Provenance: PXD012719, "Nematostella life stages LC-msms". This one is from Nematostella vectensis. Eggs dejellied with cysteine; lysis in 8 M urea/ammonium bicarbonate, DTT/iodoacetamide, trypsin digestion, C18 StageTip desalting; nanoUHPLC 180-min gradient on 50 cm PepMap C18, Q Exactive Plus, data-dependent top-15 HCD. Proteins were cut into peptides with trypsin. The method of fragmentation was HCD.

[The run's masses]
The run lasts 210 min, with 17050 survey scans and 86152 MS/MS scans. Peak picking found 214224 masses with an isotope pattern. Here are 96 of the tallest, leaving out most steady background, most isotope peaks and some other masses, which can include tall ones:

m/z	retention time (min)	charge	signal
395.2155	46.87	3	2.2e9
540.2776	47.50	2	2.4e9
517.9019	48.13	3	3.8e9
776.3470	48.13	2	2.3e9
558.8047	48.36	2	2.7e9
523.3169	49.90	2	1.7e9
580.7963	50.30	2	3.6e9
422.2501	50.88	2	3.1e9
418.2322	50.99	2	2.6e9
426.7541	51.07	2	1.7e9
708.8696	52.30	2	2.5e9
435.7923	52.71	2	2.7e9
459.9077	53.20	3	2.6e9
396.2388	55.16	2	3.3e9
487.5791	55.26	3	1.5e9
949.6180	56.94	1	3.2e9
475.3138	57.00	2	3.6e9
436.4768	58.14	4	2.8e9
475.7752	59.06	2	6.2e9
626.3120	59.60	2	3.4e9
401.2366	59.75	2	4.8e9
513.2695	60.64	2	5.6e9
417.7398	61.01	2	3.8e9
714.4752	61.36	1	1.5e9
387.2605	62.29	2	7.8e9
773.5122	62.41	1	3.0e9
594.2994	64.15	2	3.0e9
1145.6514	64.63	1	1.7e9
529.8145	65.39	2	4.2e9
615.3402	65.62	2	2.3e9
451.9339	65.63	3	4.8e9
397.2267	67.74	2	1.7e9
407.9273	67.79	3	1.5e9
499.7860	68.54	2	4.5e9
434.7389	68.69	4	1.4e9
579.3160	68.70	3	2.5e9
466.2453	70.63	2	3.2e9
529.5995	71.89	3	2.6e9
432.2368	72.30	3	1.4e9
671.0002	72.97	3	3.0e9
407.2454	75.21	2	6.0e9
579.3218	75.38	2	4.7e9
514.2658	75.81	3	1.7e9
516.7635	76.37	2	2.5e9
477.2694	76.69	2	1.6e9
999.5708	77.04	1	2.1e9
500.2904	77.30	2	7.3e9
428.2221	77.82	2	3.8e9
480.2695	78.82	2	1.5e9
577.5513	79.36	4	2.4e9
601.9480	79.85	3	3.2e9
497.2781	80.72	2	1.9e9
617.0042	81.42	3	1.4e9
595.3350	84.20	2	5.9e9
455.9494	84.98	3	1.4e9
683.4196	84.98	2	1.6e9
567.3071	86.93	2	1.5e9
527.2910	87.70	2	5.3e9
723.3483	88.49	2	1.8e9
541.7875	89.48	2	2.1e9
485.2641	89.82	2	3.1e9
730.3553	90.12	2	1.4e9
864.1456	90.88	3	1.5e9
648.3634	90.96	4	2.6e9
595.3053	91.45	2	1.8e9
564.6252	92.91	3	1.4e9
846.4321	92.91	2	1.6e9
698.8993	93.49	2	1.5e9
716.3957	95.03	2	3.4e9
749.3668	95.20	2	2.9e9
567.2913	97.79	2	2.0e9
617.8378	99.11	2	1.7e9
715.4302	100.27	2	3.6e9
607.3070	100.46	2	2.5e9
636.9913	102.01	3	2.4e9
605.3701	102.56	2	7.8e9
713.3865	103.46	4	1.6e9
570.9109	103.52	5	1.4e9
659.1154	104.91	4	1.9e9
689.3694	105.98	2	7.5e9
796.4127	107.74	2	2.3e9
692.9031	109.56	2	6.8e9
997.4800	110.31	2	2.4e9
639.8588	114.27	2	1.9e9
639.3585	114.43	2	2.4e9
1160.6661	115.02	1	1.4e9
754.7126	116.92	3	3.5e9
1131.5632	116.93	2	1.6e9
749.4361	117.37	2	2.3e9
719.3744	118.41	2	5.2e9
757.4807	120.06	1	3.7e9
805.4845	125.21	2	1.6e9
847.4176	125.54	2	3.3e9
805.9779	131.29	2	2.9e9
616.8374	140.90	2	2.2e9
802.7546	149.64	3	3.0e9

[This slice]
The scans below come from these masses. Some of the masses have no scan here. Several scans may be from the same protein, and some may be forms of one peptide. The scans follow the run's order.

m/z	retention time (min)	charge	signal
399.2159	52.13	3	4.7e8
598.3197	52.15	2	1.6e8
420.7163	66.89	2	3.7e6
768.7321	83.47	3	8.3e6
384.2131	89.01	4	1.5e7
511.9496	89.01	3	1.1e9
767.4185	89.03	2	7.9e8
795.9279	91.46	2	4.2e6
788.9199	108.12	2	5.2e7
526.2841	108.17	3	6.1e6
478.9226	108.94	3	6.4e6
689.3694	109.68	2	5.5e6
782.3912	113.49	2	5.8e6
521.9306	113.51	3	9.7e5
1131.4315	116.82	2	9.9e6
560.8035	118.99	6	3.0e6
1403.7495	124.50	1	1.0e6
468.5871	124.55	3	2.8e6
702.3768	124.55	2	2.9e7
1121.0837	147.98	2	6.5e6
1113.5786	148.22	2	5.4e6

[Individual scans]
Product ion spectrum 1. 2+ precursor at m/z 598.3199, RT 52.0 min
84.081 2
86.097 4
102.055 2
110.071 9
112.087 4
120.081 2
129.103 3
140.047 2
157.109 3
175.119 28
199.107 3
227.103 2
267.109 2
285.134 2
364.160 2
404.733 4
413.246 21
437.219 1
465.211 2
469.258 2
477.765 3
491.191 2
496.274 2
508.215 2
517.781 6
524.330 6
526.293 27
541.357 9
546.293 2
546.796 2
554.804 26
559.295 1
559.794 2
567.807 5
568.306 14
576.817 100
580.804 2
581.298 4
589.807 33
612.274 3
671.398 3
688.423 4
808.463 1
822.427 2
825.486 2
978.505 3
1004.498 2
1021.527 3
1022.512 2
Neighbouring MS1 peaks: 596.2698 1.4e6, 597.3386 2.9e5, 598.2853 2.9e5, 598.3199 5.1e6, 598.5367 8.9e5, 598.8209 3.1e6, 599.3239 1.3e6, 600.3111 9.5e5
Suggested sequence: [Carbamyl]-TPEHFPIRR, probability 90%
Source protein: Vitellogenin (NEMVEDRAFT_v1g205229, A7S177)
Ion assignments: 589.807 is p-NH3++; 175.119 is y1; 526.293 is y8++; 413.246 is y6++; 541.357 is y4; 110.071 is H immonium; 517.781 is y8-NH3++; 524.330 is y4-NH3; 404.733 is y6-NH3++; 86.097 is L/I immonium; 112.087 is R-NH3 immonium; 688.423 is y5; 671.398 is y5-NH3; 1021.527 is b8; 477.765 is y7++; 199.107 is int PE-CO; 157.109 is y1-H2O; 285.134 is int HF; 364.160 is int PEH; 227.103 is int PE; 120.081 is F immonium; 102.055 is E immonium; 825.486 is y6; 469.258 is y7-NH3++; 1004.498 is b8-NH3; 267.109 is int EH; 508.215 is b4; 808.463 is y6-NH3

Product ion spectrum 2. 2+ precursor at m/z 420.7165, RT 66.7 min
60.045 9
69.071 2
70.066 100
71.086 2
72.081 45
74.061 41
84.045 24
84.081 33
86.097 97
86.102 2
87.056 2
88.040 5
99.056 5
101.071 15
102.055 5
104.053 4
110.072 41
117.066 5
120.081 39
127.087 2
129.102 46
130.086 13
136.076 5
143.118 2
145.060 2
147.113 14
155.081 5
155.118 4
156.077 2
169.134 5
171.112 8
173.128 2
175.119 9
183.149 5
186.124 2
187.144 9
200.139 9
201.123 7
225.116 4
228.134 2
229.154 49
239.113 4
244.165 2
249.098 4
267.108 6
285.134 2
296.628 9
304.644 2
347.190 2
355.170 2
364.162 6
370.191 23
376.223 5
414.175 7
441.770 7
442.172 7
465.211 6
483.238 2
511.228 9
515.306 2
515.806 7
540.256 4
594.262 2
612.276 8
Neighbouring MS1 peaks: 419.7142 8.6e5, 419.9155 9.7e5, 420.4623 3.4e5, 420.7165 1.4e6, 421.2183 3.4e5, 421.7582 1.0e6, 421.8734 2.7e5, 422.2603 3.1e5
Suggested sequence: none found

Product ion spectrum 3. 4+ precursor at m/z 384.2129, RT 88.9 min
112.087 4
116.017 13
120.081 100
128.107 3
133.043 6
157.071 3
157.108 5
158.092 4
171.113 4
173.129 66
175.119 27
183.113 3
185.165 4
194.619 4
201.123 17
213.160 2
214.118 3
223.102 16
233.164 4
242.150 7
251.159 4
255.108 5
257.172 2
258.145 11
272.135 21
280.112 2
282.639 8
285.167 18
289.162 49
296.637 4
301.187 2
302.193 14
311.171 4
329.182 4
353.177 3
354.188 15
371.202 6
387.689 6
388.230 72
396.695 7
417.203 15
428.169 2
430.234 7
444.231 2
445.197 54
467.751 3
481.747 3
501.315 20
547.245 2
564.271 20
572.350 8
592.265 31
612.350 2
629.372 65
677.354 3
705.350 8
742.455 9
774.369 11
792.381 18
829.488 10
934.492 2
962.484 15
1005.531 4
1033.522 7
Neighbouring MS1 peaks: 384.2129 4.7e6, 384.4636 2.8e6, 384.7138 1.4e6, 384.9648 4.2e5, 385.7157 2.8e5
Suggested sequence: RQC[Carbamidomethyl]FLSLGALVNR, probability 99%
Source protein: Vitellogenin (NEMVEDRAFT_v1g205229, A7S177)
Ion assignments: 120.081 is F immonium; 388.230 is y3; 173.129 is int LS-CO; 629.372 is y6; 445.197 is b3; 289.162 is y2; 592.265 is b4; 175.119 is y1; 272.135 is y2-NH3; 564.271 is a4; 501.315 is y4; 285.167 is b2; 792.381 is b6; 201.123 is int LS; 223.102 is b3++; 417.203 is a3; 962.484 is b8; 774.369 is b6-H2O; 258.145 is int SLG; 829.488 is y8; 742.455 is y7; 705.350 is b5; 572.350 is y5; 242.150 is int LGA; 396.695 is b6++; 1033.522 is b9; 387.689 is b6-H2O++; 133.043 is C(cam) immonium; 371.202 is y3-NH3; 157.108 is y1-H2O; 171.113 is int LG; 1005.531 is a9; 185.165 is int LV-CO; 329.182 is int SLGA; 112.087 is R-NH3 immonium; 194.619 is y3++; 158.092 is y1-NH3; 251.159 is y4++; 296.637 is b4++; 353.177 is b5++; 677.354 is a5; 183.113 is int LS-H2O; 481.747 is b8++; 214.118 is int VN; 428.169 is b3-NH3; 444.231 is b7-H2O++; 257.172 is a2; 612.350 is y6-NH3; 213.160 is int LV; 934.492 is a8

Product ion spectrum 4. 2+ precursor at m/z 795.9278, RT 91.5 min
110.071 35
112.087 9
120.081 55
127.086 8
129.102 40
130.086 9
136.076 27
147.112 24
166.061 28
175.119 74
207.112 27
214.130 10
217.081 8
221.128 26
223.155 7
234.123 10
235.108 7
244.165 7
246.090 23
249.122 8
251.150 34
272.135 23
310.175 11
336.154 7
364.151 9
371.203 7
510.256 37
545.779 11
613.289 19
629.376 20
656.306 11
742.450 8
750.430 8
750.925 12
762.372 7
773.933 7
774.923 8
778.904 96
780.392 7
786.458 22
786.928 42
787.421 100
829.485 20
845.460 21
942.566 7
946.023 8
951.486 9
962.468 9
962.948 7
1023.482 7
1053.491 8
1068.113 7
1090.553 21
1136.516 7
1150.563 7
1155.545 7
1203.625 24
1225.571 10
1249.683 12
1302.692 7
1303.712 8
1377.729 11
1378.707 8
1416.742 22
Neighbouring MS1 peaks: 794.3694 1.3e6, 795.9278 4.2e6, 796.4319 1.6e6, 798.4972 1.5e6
Against scan 3, the neutral mass is about 57.02 Da heavier. Recurring here: scan 3's y1, y6, y7 and y8. Shifted by that mass, divided by the ion's charge: that scan's b5 to 762.372, b8++ to 510.256, b9 to 1090.553.
Suggested sequence: [Carbamidomethyl]-RQC[Carbamidomethyl]FLSLGALVNR, probability 75%
Source protein: Vitellogenin (NEMVEDRAFT_v1g205229, A7S177), if the peptide is right
Ion assignments: 787.421 is p-NH3++; 175.119 is y1; 120.081 is F immonium; 786.928 is p-H2O++; 510.256 is b8++; 1203.625 is b10; 272.135 is y2-NH3; 1416.742 is b12; 1090.553 is b9; 629.376 is y6; 829.485 is y8; 1249.683 is y11; 1377.729 is y12; 545.779 is b9++; 214.130 is b1; 112.087 is R-NH3 immonium; 742.450 is y7; 371.203 is y3-NH3; 762.372 is b5; 1302.692 is b11; 942.566 is y9

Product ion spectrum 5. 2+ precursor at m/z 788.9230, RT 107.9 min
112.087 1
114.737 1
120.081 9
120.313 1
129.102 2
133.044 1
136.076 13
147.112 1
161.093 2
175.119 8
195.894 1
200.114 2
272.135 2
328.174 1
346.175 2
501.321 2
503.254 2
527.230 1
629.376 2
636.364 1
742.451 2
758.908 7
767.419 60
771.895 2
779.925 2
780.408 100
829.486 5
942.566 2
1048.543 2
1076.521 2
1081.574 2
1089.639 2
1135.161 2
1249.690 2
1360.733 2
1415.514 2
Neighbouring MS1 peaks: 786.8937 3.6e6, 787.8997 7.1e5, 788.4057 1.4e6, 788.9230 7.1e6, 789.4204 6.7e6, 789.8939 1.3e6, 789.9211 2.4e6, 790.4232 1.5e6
Against scan 3, the neutral mass is about 43.01 Da heavier. The peaks in common include that scan's y1, y4, y6, y7 and y8. Moved by the same mass, divided by the ion's charge: that scan's b2 to 328.174, b8++ to 503.254, b9 to 1076.521.
Suggested sequence: [Carbamyl]-RQC[Carbamidomethyl]FLSLGALVNR, probability 90%
Source protein: Vitellogenin (NEMVEDRAFT_v1g205229, A7S177)
Ion assignments: 780.408 is p-NH3++; 120.081 is F immonium; 175.119 is y1; 829.486 is y8; 200.114 is b1; 1249.690 is y11; 1076.521 is b9; 503.254 is b8++; 1089.639 is y10; 942.566 is y9; 779.925 is p-H2O++; 742.451 is y7; 272.135 is y2-NH3; 501.321 is y4; 629.376 is y6; 133.044 is C(cam) immonium; 112.087 is R-NH3 immonium; 328.174 is b2

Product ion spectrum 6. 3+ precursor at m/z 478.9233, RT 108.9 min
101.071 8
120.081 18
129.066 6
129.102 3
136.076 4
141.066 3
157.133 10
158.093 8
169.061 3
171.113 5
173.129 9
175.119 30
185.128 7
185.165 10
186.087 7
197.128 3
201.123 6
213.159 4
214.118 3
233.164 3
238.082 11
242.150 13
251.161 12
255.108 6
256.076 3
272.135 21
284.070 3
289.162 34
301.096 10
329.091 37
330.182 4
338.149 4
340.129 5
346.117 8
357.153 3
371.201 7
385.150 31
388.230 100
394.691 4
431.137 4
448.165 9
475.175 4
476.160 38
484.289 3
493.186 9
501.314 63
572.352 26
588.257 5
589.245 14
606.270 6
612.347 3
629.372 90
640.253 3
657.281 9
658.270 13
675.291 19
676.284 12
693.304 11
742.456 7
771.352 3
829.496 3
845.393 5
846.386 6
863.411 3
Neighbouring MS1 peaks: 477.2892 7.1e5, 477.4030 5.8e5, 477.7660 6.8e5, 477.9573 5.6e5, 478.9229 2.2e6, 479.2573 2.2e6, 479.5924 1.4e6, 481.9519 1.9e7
Relative to scan 3, this peptide measures about 99.07 Da lighter. Shared peaks include scan 3's y2, y3, y4, y4++, y5, y6, y7 and y8. Moved by the same mass: scan 3's b2 to 186.087 (b1 here), b3 to 346.117 (b2 here), b4 to 493.186 (b3 here), b5 to 606.270 (b4 here), b6 to 693.304 (b5 here).
Suggested sequence: [Carbamidomethyl]-QC[Carbamidomethyl]FLSLGALVNR, probability 65%
Source protein: Vitellogenin (NEMVEDRAFT_v1g205229, A7S177), if the peptide is right
Ion assignments: 388.230 is y3; 629.372 is y6; 501.314 is y4; 476.160 is b3-NH3; 329.091 is b2-NH3; 289.162 is y2; 175.119 is y1; 572.352 is y5; 272.135 is y2-NH3; 675.291 is b5-H2O; 120.081 is F immonium; 589.245 is b4-NH3; 242.150 is int LGA; 251.161 is y4++; 693.304 is b5; 157.133 is int AL-CO; 185.165 is int LV-CO; 493.186 is b3; 173.129 is int LS-CO; 101.071 is Q immonium; 158.093 is a1; 346.117 is b2; 742.456 is y7; 371.201 is y3-NH3; 185.128 is int AL; 186.087 is b1; 606.270 is b4; 846.386 is b7-NH3; 201.123 is int LS; 129.066 is int GA; 171.113 is int LG; 588.257 is b4-H2O; 845.393 is b7-H2O; 475.175 is b3-H2O; 213.159 is int LV; 484.289 is y4-NH3; 612.347 is y6-NH3; 214.118 is int VN; 863.411 is b7; 829.496 is y8

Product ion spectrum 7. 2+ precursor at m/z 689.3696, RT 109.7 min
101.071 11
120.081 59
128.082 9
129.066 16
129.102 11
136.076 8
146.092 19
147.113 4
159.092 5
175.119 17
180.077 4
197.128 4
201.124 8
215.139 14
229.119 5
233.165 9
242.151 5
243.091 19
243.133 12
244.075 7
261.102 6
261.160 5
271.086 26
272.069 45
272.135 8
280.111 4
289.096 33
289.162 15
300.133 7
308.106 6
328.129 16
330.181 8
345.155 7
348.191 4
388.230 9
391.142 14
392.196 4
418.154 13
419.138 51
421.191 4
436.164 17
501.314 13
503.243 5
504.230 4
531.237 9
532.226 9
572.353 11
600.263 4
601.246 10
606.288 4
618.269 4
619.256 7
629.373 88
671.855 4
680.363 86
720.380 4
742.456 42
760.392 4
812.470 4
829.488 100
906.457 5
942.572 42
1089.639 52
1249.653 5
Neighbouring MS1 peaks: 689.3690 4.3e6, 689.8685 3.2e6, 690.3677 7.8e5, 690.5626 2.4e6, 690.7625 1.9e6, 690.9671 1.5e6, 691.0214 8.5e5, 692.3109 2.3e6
Compared with scan 3, this peptide measures about 156.10 Da lighter. The peaks in common include scan 3's y1, y2, y3, y4, y5, y6, y7 and y8. Shifted by that mass: that scan's b3 to 289.096 (b2 here), b4 to 436.164 (b3 here).
Suggested sequence: QC[Carbamidomethyl]FLSLGALVNR, probability 99%
Source protein: Vitellogenin (NEMVEDRAFT_v1g205229, A7S177)
Ion assignments: 829.488 is y8; 629.373 is y6; 680.363 is p-H2O++; 120.081 is F immonium; 1089.639 is y10; 419.138 is b3-NH3; 272.069 is b2-NH3; 942.572 is y9; 742.456 is y7; 289.096 is b2; 271.086 is b2-H2O; 436.164 is b3; 175.119 is y1; 129.066 is int GA; 289.162 is y2; 501.314 is y4; 418.154 is b3-H2O; 572.353 is y5; 101.071 is a1; 531.237 is b4-H2O; 388.230 is y3; 233.165 is int FL-CO; 532.226 is b4-NH3; 201.124 is int LS; 272.135 is y2-NH3; 330.181 is int FLS-H2O; 619.256 is b5-NH3; 261.102 is a2; 308.106 is int C[Carbamidomethyl]F; 242.151 is int LGA; 261.160 is int FL; 348.191 is int FLS; 618.269 is b5-H2O; 280.111 is int C[Carbamidomethyl]F-CO; 421.191 is int C[Carbamidomethyl]FL

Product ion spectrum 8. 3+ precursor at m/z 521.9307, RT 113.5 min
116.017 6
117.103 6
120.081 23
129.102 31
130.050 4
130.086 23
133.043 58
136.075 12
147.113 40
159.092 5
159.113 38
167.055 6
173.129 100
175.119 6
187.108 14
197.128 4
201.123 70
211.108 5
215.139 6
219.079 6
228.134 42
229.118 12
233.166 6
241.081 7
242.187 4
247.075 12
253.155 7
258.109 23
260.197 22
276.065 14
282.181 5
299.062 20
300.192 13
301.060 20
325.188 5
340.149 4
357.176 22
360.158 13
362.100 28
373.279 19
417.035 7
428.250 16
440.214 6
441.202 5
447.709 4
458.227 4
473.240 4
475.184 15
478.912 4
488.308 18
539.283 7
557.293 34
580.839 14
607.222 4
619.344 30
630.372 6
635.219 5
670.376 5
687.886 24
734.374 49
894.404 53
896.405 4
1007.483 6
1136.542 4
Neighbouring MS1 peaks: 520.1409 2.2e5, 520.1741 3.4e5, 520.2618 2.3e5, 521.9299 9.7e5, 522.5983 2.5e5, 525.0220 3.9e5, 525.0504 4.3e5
Suggested sequence: TVVQELC[Carbamidomethyl]DMDLLK, probability 99%
Source protein: Vitellogenin (NEMVEDRAFT_v1g205229, A7S177)
Ion assignments: 173.129 is a2; 201.123 is b2; 133.043 is C(cam) immonium; 894.404 is y7; 734.374 is y6; 228.134 is int VQ; 147.113 is y1; 557.293 is b5; 129.102 is y1-H2O; 619.344 is y5; 362.100 is int DMD; 130.086 is y1-NH3; 258.109 is int QE; 260.197 is y2; 357.176 is int VQE; 373.279 is y3; 488.308 is y4; 428.250 is b4; 475.184 is int DMDL; 276.065 is int C[Carbamidomethyl]D; 360.158 is int MDL; 300.192 is b3; 247.075 is int DM; 229.118 is int DL; 539.283 is b5-H2O; 219.079 is int DM-CO; 1007.483 is y8; 670.376 is b6; 282.181 is b3-H2O; 447.709 is y7++; 1136.542 is y9; 473.240 is int MDLL; 242.187 is y2-H2O

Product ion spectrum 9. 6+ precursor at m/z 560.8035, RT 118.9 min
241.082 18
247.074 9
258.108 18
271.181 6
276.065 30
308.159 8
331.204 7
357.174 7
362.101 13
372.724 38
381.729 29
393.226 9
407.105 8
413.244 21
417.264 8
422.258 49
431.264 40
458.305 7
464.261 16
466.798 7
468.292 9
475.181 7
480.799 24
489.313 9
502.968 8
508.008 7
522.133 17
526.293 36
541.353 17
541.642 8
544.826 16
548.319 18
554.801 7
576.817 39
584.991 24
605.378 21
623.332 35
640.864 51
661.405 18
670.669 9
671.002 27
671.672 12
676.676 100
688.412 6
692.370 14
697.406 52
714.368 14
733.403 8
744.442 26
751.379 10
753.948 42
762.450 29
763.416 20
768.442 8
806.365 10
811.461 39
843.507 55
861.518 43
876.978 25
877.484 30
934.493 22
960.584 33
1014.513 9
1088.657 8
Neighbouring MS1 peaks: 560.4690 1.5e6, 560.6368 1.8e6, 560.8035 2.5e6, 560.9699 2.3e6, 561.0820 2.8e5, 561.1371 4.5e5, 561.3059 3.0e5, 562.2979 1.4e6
Suggested sequence: [Formyl]-VTLAHLTVVQELC[Carbamidomethyl]DMDLLKTPEHFPIRR, probability 25%
Source protein: Vitellogenin (NEMVEDRAFT_v1g205229, A7S177), if the peptide is right
Ion assignments: 676.676 is y16+++; 697.406 is y11++; 640.864 is y10++; 753.948 is y12++; 811.461 is y13++; 576.817 is y9++; 526.293 is y8++; 623.332 is y15+++; 877.484 is y14++ 13C; 876.978 is y14++; 584.991 is y14+++; 934.493 is y15++; 413.244 is b4; 522.133 is int C[Carbamidomethyl]DMD; 541.353 is y4; 714.368 is y17+++; 362.101 is int DMD; 1014.513 is y16++; 407.105 is int C[Carbamidomethyl]DM; 502.968 is y12+++; 475.181 is int DMDL; 357.174 is int VQE; 271.181 is y4++

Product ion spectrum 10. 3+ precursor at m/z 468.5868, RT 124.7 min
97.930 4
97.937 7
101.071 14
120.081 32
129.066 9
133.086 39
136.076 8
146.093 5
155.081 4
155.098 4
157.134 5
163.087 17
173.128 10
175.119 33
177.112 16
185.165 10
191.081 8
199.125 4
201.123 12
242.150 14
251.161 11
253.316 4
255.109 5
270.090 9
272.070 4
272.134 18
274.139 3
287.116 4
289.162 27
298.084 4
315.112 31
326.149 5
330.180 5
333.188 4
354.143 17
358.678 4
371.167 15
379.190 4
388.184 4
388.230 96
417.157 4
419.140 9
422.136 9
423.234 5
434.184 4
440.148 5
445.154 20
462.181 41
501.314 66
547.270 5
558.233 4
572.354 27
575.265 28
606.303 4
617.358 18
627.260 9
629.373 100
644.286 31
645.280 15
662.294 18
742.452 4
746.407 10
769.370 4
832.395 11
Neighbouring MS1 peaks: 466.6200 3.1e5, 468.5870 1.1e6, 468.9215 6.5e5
Relative to scan 7, this peptide measures about 26.01 Da heavier. The peaks in common include scan 7's y1, y2, y3, y4, y5, y6 and y7. Moved by the same mass: scan 7's b2 to 315.112, b3 to 462.181.
Suggested sequence: [Delta:H(2)C(2)]-QC[Carbamidomethyl]FLSLGALVNR, probability 90%
Source protein: Vitellogenin (NEMVEDRAFT_v1g205229, A7S177)
Ion assignments: 629.373 is y6; 388.230 is y3; 501.314 is y4; 462.181 is b3; 175.119 is y1; 120.081 is F immonium; 644.286 is b5-H2O; 315.112 is b2; 575.265 is b4; 289.162 is y2; 572.354 is y5; 445.154 is b3-NH3; 272.134 is y2-NH3; 662.294 is b5; 242.150 is int LGA; 101.071 is Q immonium; 201.123 is int LS; 251.161 is y4++; 832.395 is b7; 173.128 is int LS-CO; 129.066 is int GA; 547.270 is a4; 298.084 is b2-NH3; 742.452 is y7; 155.081 is b1; 434.184 is a3; 558.233 is b4-NH3; 287.116 is a2

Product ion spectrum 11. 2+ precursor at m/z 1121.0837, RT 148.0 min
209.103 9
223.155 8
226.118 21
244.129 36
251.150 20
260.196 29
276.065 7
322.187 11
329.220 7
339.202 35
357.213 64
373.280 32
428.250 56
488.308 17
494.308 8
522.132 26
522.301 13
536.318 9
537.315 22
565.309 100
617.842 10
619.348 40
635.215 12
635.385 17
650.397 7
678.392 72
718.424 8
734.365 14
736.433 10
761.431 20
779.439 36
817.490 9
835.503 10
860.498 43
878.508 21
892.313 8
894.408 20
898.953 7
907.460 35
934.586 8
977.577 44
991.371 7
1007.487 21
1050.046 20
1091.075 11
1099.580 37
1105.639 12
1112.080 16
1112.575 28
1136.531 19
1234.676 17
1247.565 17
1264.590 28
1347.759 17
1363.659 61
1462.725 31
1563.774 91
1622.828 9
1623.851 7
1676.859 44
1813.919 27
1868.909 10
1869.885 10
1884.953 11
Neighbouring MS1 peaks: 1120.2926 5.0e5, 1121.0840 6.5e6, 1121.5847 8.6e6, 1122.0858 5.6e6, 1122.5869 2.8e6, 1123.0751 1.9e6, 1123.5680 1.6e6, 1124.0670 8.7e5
Relative to scan 8, this peptide measures about 677.38 Da heavier. Shared peaks include scan 8's y2, y3, y4, y5, y7, y8 and y9. Moved by the same mass: that scan's b2 to 878.508 (b8 here), b3 to 977.577 (b9 here), b4 to 1105.639 (b10 here), b5 to 1234.676 (b11 here), b6 to 1347.759 (b12 here).
Suggested sequence: [Carbamyl]-VTLAHLTVVQELC[Carbamidomethyl]DMDLLK, probability 90%
Source protein: Vitellogenin (NEMVEDRAFT_v1g205229, A7S177)
Ion assignments: 565.309 is b5; 1563.774 is y13; 678.392 is b6; 357.213 is b3; 1363.659 is y11; 428.250 is b4; 977.577 is b9; 1676.859 is y14; 860.498 is b8-H2O; 619.348 is y5; 779.439 is b7; 244.129 is b2; 339.202 is b3-H2O; 907.460 is y15++; 373.280 is y3; 1462.725 is y12; 260.196 is y2; 1264.590 is y10; 1112.575 is p-NH3++; 1813.919 is y15; 522.132 is int C[Carbamidomethyl]DMD; 537.315 is a5; 226.118 is b2-H2O; 1007.487 is y8; 878.508 is b8; 894.408 is y7; 1050.046 is y18++; 761.431 is b7-H2O; 251.150 is int HL; 1136.531 is y9; 1247.565 is y10-NH3; 1347.759 is b12; 1234.676 is b11; 488.308 is y4; 1112.080 is p-H2O++; 1105.639 is b10; 322.187 is int LAH; 1884.953 is y16; 617.842 is b11++; 209.103 is int AH; 1622.828 is b14; 223.155 is int HL-CO; 650.397 is a6; 898.953 is y15-NH3++; 276.065 is int C[Carbamidomethyl]D; 329.220 is a3

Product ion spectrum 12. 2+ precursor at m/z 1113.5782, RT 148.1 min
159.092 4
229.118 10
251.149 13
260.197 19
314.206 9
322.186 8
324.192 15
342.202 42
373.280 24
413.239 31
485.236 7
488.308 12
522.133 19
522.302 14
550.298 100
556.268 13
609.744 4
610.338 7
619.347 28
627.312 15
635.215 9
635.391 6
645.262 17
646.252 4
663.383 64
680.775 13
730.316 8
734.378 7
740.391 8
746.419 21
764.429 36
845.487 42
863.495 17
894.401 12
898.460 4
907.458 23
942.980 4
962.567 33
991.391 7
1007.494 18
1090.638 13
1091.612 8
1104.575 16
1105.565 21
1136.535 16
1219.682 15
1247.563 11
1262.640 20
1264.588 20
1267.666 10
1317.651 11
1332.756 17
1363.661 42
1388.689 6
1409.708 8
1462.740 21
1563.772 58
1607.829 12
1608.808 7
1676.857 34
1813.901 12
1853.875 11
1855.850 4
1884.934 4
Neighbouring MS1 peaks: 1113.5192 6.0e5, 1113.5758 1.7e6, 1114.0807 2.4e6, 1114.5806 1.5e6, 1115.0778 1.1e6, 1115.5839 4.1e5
Compared with scan 11, the neutral mass is about 15.01 Da lighter. The peaks in common include scan 11's y9, y10, y11, y12, y13, y14, y15 and y15++. Shifted by that mass: scan 11's b2 to 229.118, b3 to 342.202, b4 to 413.239, b5 to 550.298, b6 to 663.383.
Suggested sequence: [Formyl]-VTLAHLTVVQELC[Carbamidomethyl]DMDLLK, probability 90%
Source protein: Vitellogenin (NEMVEDRAFT_v1g205229, A7S177)
Ion assignments: 550.298 is b5; 663.383 is b6; 1563.772 is y13; 1363.661 is y11; 342.202 is b3; 845.487 is b8-H2O; 764.429 is b7; 1676.857 is y14; 962.567 is b9; 413.239 is b4; 619.347 is y5; 373.280 is y3; 907.458 is y15++; 1462.740 is y12; 746.419 is b7-H2O; 1264.588 is y10; 260.197 is y2; 522.133 is int C[Carbamidomethyl]DMD; 1007.494 is y8; 1332.756 is b12; 863.495 is b8; 1104.575 is p-H2O++; 1136.535 is y9; 324.192 is b3-H2O; 522.302 is a5; 251.149 is int HL; 488.308 is y4; 894.401 is y7; 1813.901 is y15; 1853.875 is b16; 1247.563 is y10-NH3; 229.118 is b2; 314.206 is a3; 322.186 is int LAH; 734.378 is y6; 610.338 is b11++; 635.391 is a6; 898.460 is y15-H2O++; 942.980 is y16++

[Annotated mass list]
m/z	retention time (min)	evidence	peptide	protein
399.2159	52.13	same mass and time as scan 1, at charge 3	[Carbamyl]-TPEHFPIRR	Vitellogenin (A7S177)
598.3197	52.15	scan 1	[Carbamyl]-TPEHFPIRR	Vitellogenin (A7S177)
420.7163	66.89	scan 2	unknown	-
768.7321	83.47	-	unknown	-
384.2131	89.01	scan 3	RQC[Carbamidomethyl]FLSLGALVNR	Vitellogenin (A7S177)
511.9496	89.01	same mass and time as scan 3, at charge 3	RQC[Carbamidomethyl]FLSLGALVNR	Vitellogenin (A7S177)
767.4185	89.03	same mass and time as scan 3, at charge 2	RQC[Carbamidomethyl]FLSLGALVNR	Vitellogenin (A7S177)
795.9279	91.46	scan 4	[Carbamidomethyl]-RQC[Carbamidomethyl]FLSLGALVNR (uncertain)	Vitellogenin (A7S177), if the peptide is right
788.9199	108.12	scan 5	[Carbamyl]-RQC[Carbamidomethyl]FLSLGALVNR	Vitellogenin (A7S177)
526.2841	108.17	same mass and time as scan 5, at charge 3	[Carbamyl]-RQC[Carbamidomethyl]FLSLGALVNR	Vitellogenin (A7S177)
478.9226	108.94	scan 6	[Carbamidomethyl]-QC[Carbamidomethyl]FLSLGALVNR (uncertain)	Vitellogenin (A7S177), if the peptide is right
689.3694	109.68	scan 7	QC[Carbamidomethyl]FLSLGALVNR	Vitellogenin (A7S177)
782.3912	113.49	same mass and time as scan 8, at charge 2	TVVQELC[Carbamidomethyl]DMDLLK	Vitellogenin (A7S177)
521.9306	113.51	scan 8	TVVQELC[Carbamidomethyl]DMDLLK	Vitellogenin (A7S177)
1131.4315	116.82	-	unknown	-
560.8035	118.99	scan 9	[Formyl]-VTLAHLTVVQELC[Carbamidomethyl]DMDLLKTPEHFPIRR (only a guess)	Vitellogenin (A7S177), if the peptide is right
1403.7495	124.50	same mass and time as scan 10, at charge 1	[Delta:H(2)C(2)]-QC[Carbamidomethyl]FLSLGALVNR	Vitellogenin (A7S177)
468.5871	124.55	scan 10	[Delta:H(2)C(2)]-QC[Carbamidomethyl]FLSLGALVNR	Vitellogenin (A7S177)
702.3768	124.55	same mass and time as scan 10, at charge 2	[Delta:H(2)C(2)]-QC[Carbamidomethyl]FLSLGALVNR	Vitellogenin (A7S177)
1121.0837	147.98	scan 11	[Carbamyl]-VTLAHLTVVQELC[Carbamidomethyl]DMDLLK	Vitellogenin (A7S177)
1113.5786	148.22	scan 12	[Formyl]-VTLAHLTVVQELC[Carbamidomethyl]DMDLLK	Vitellogenin (A7S177)

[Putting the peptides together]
- Scans 1, 3, 5, 7, 8, 10, 11 and 12: 5 peptides of Vitellogenin (NEMVEDRAFT_v1g205229, A7S177). These scans cover residues 487-526 of its 1488 residues. Scans 4, 6 and 9 may belong here too.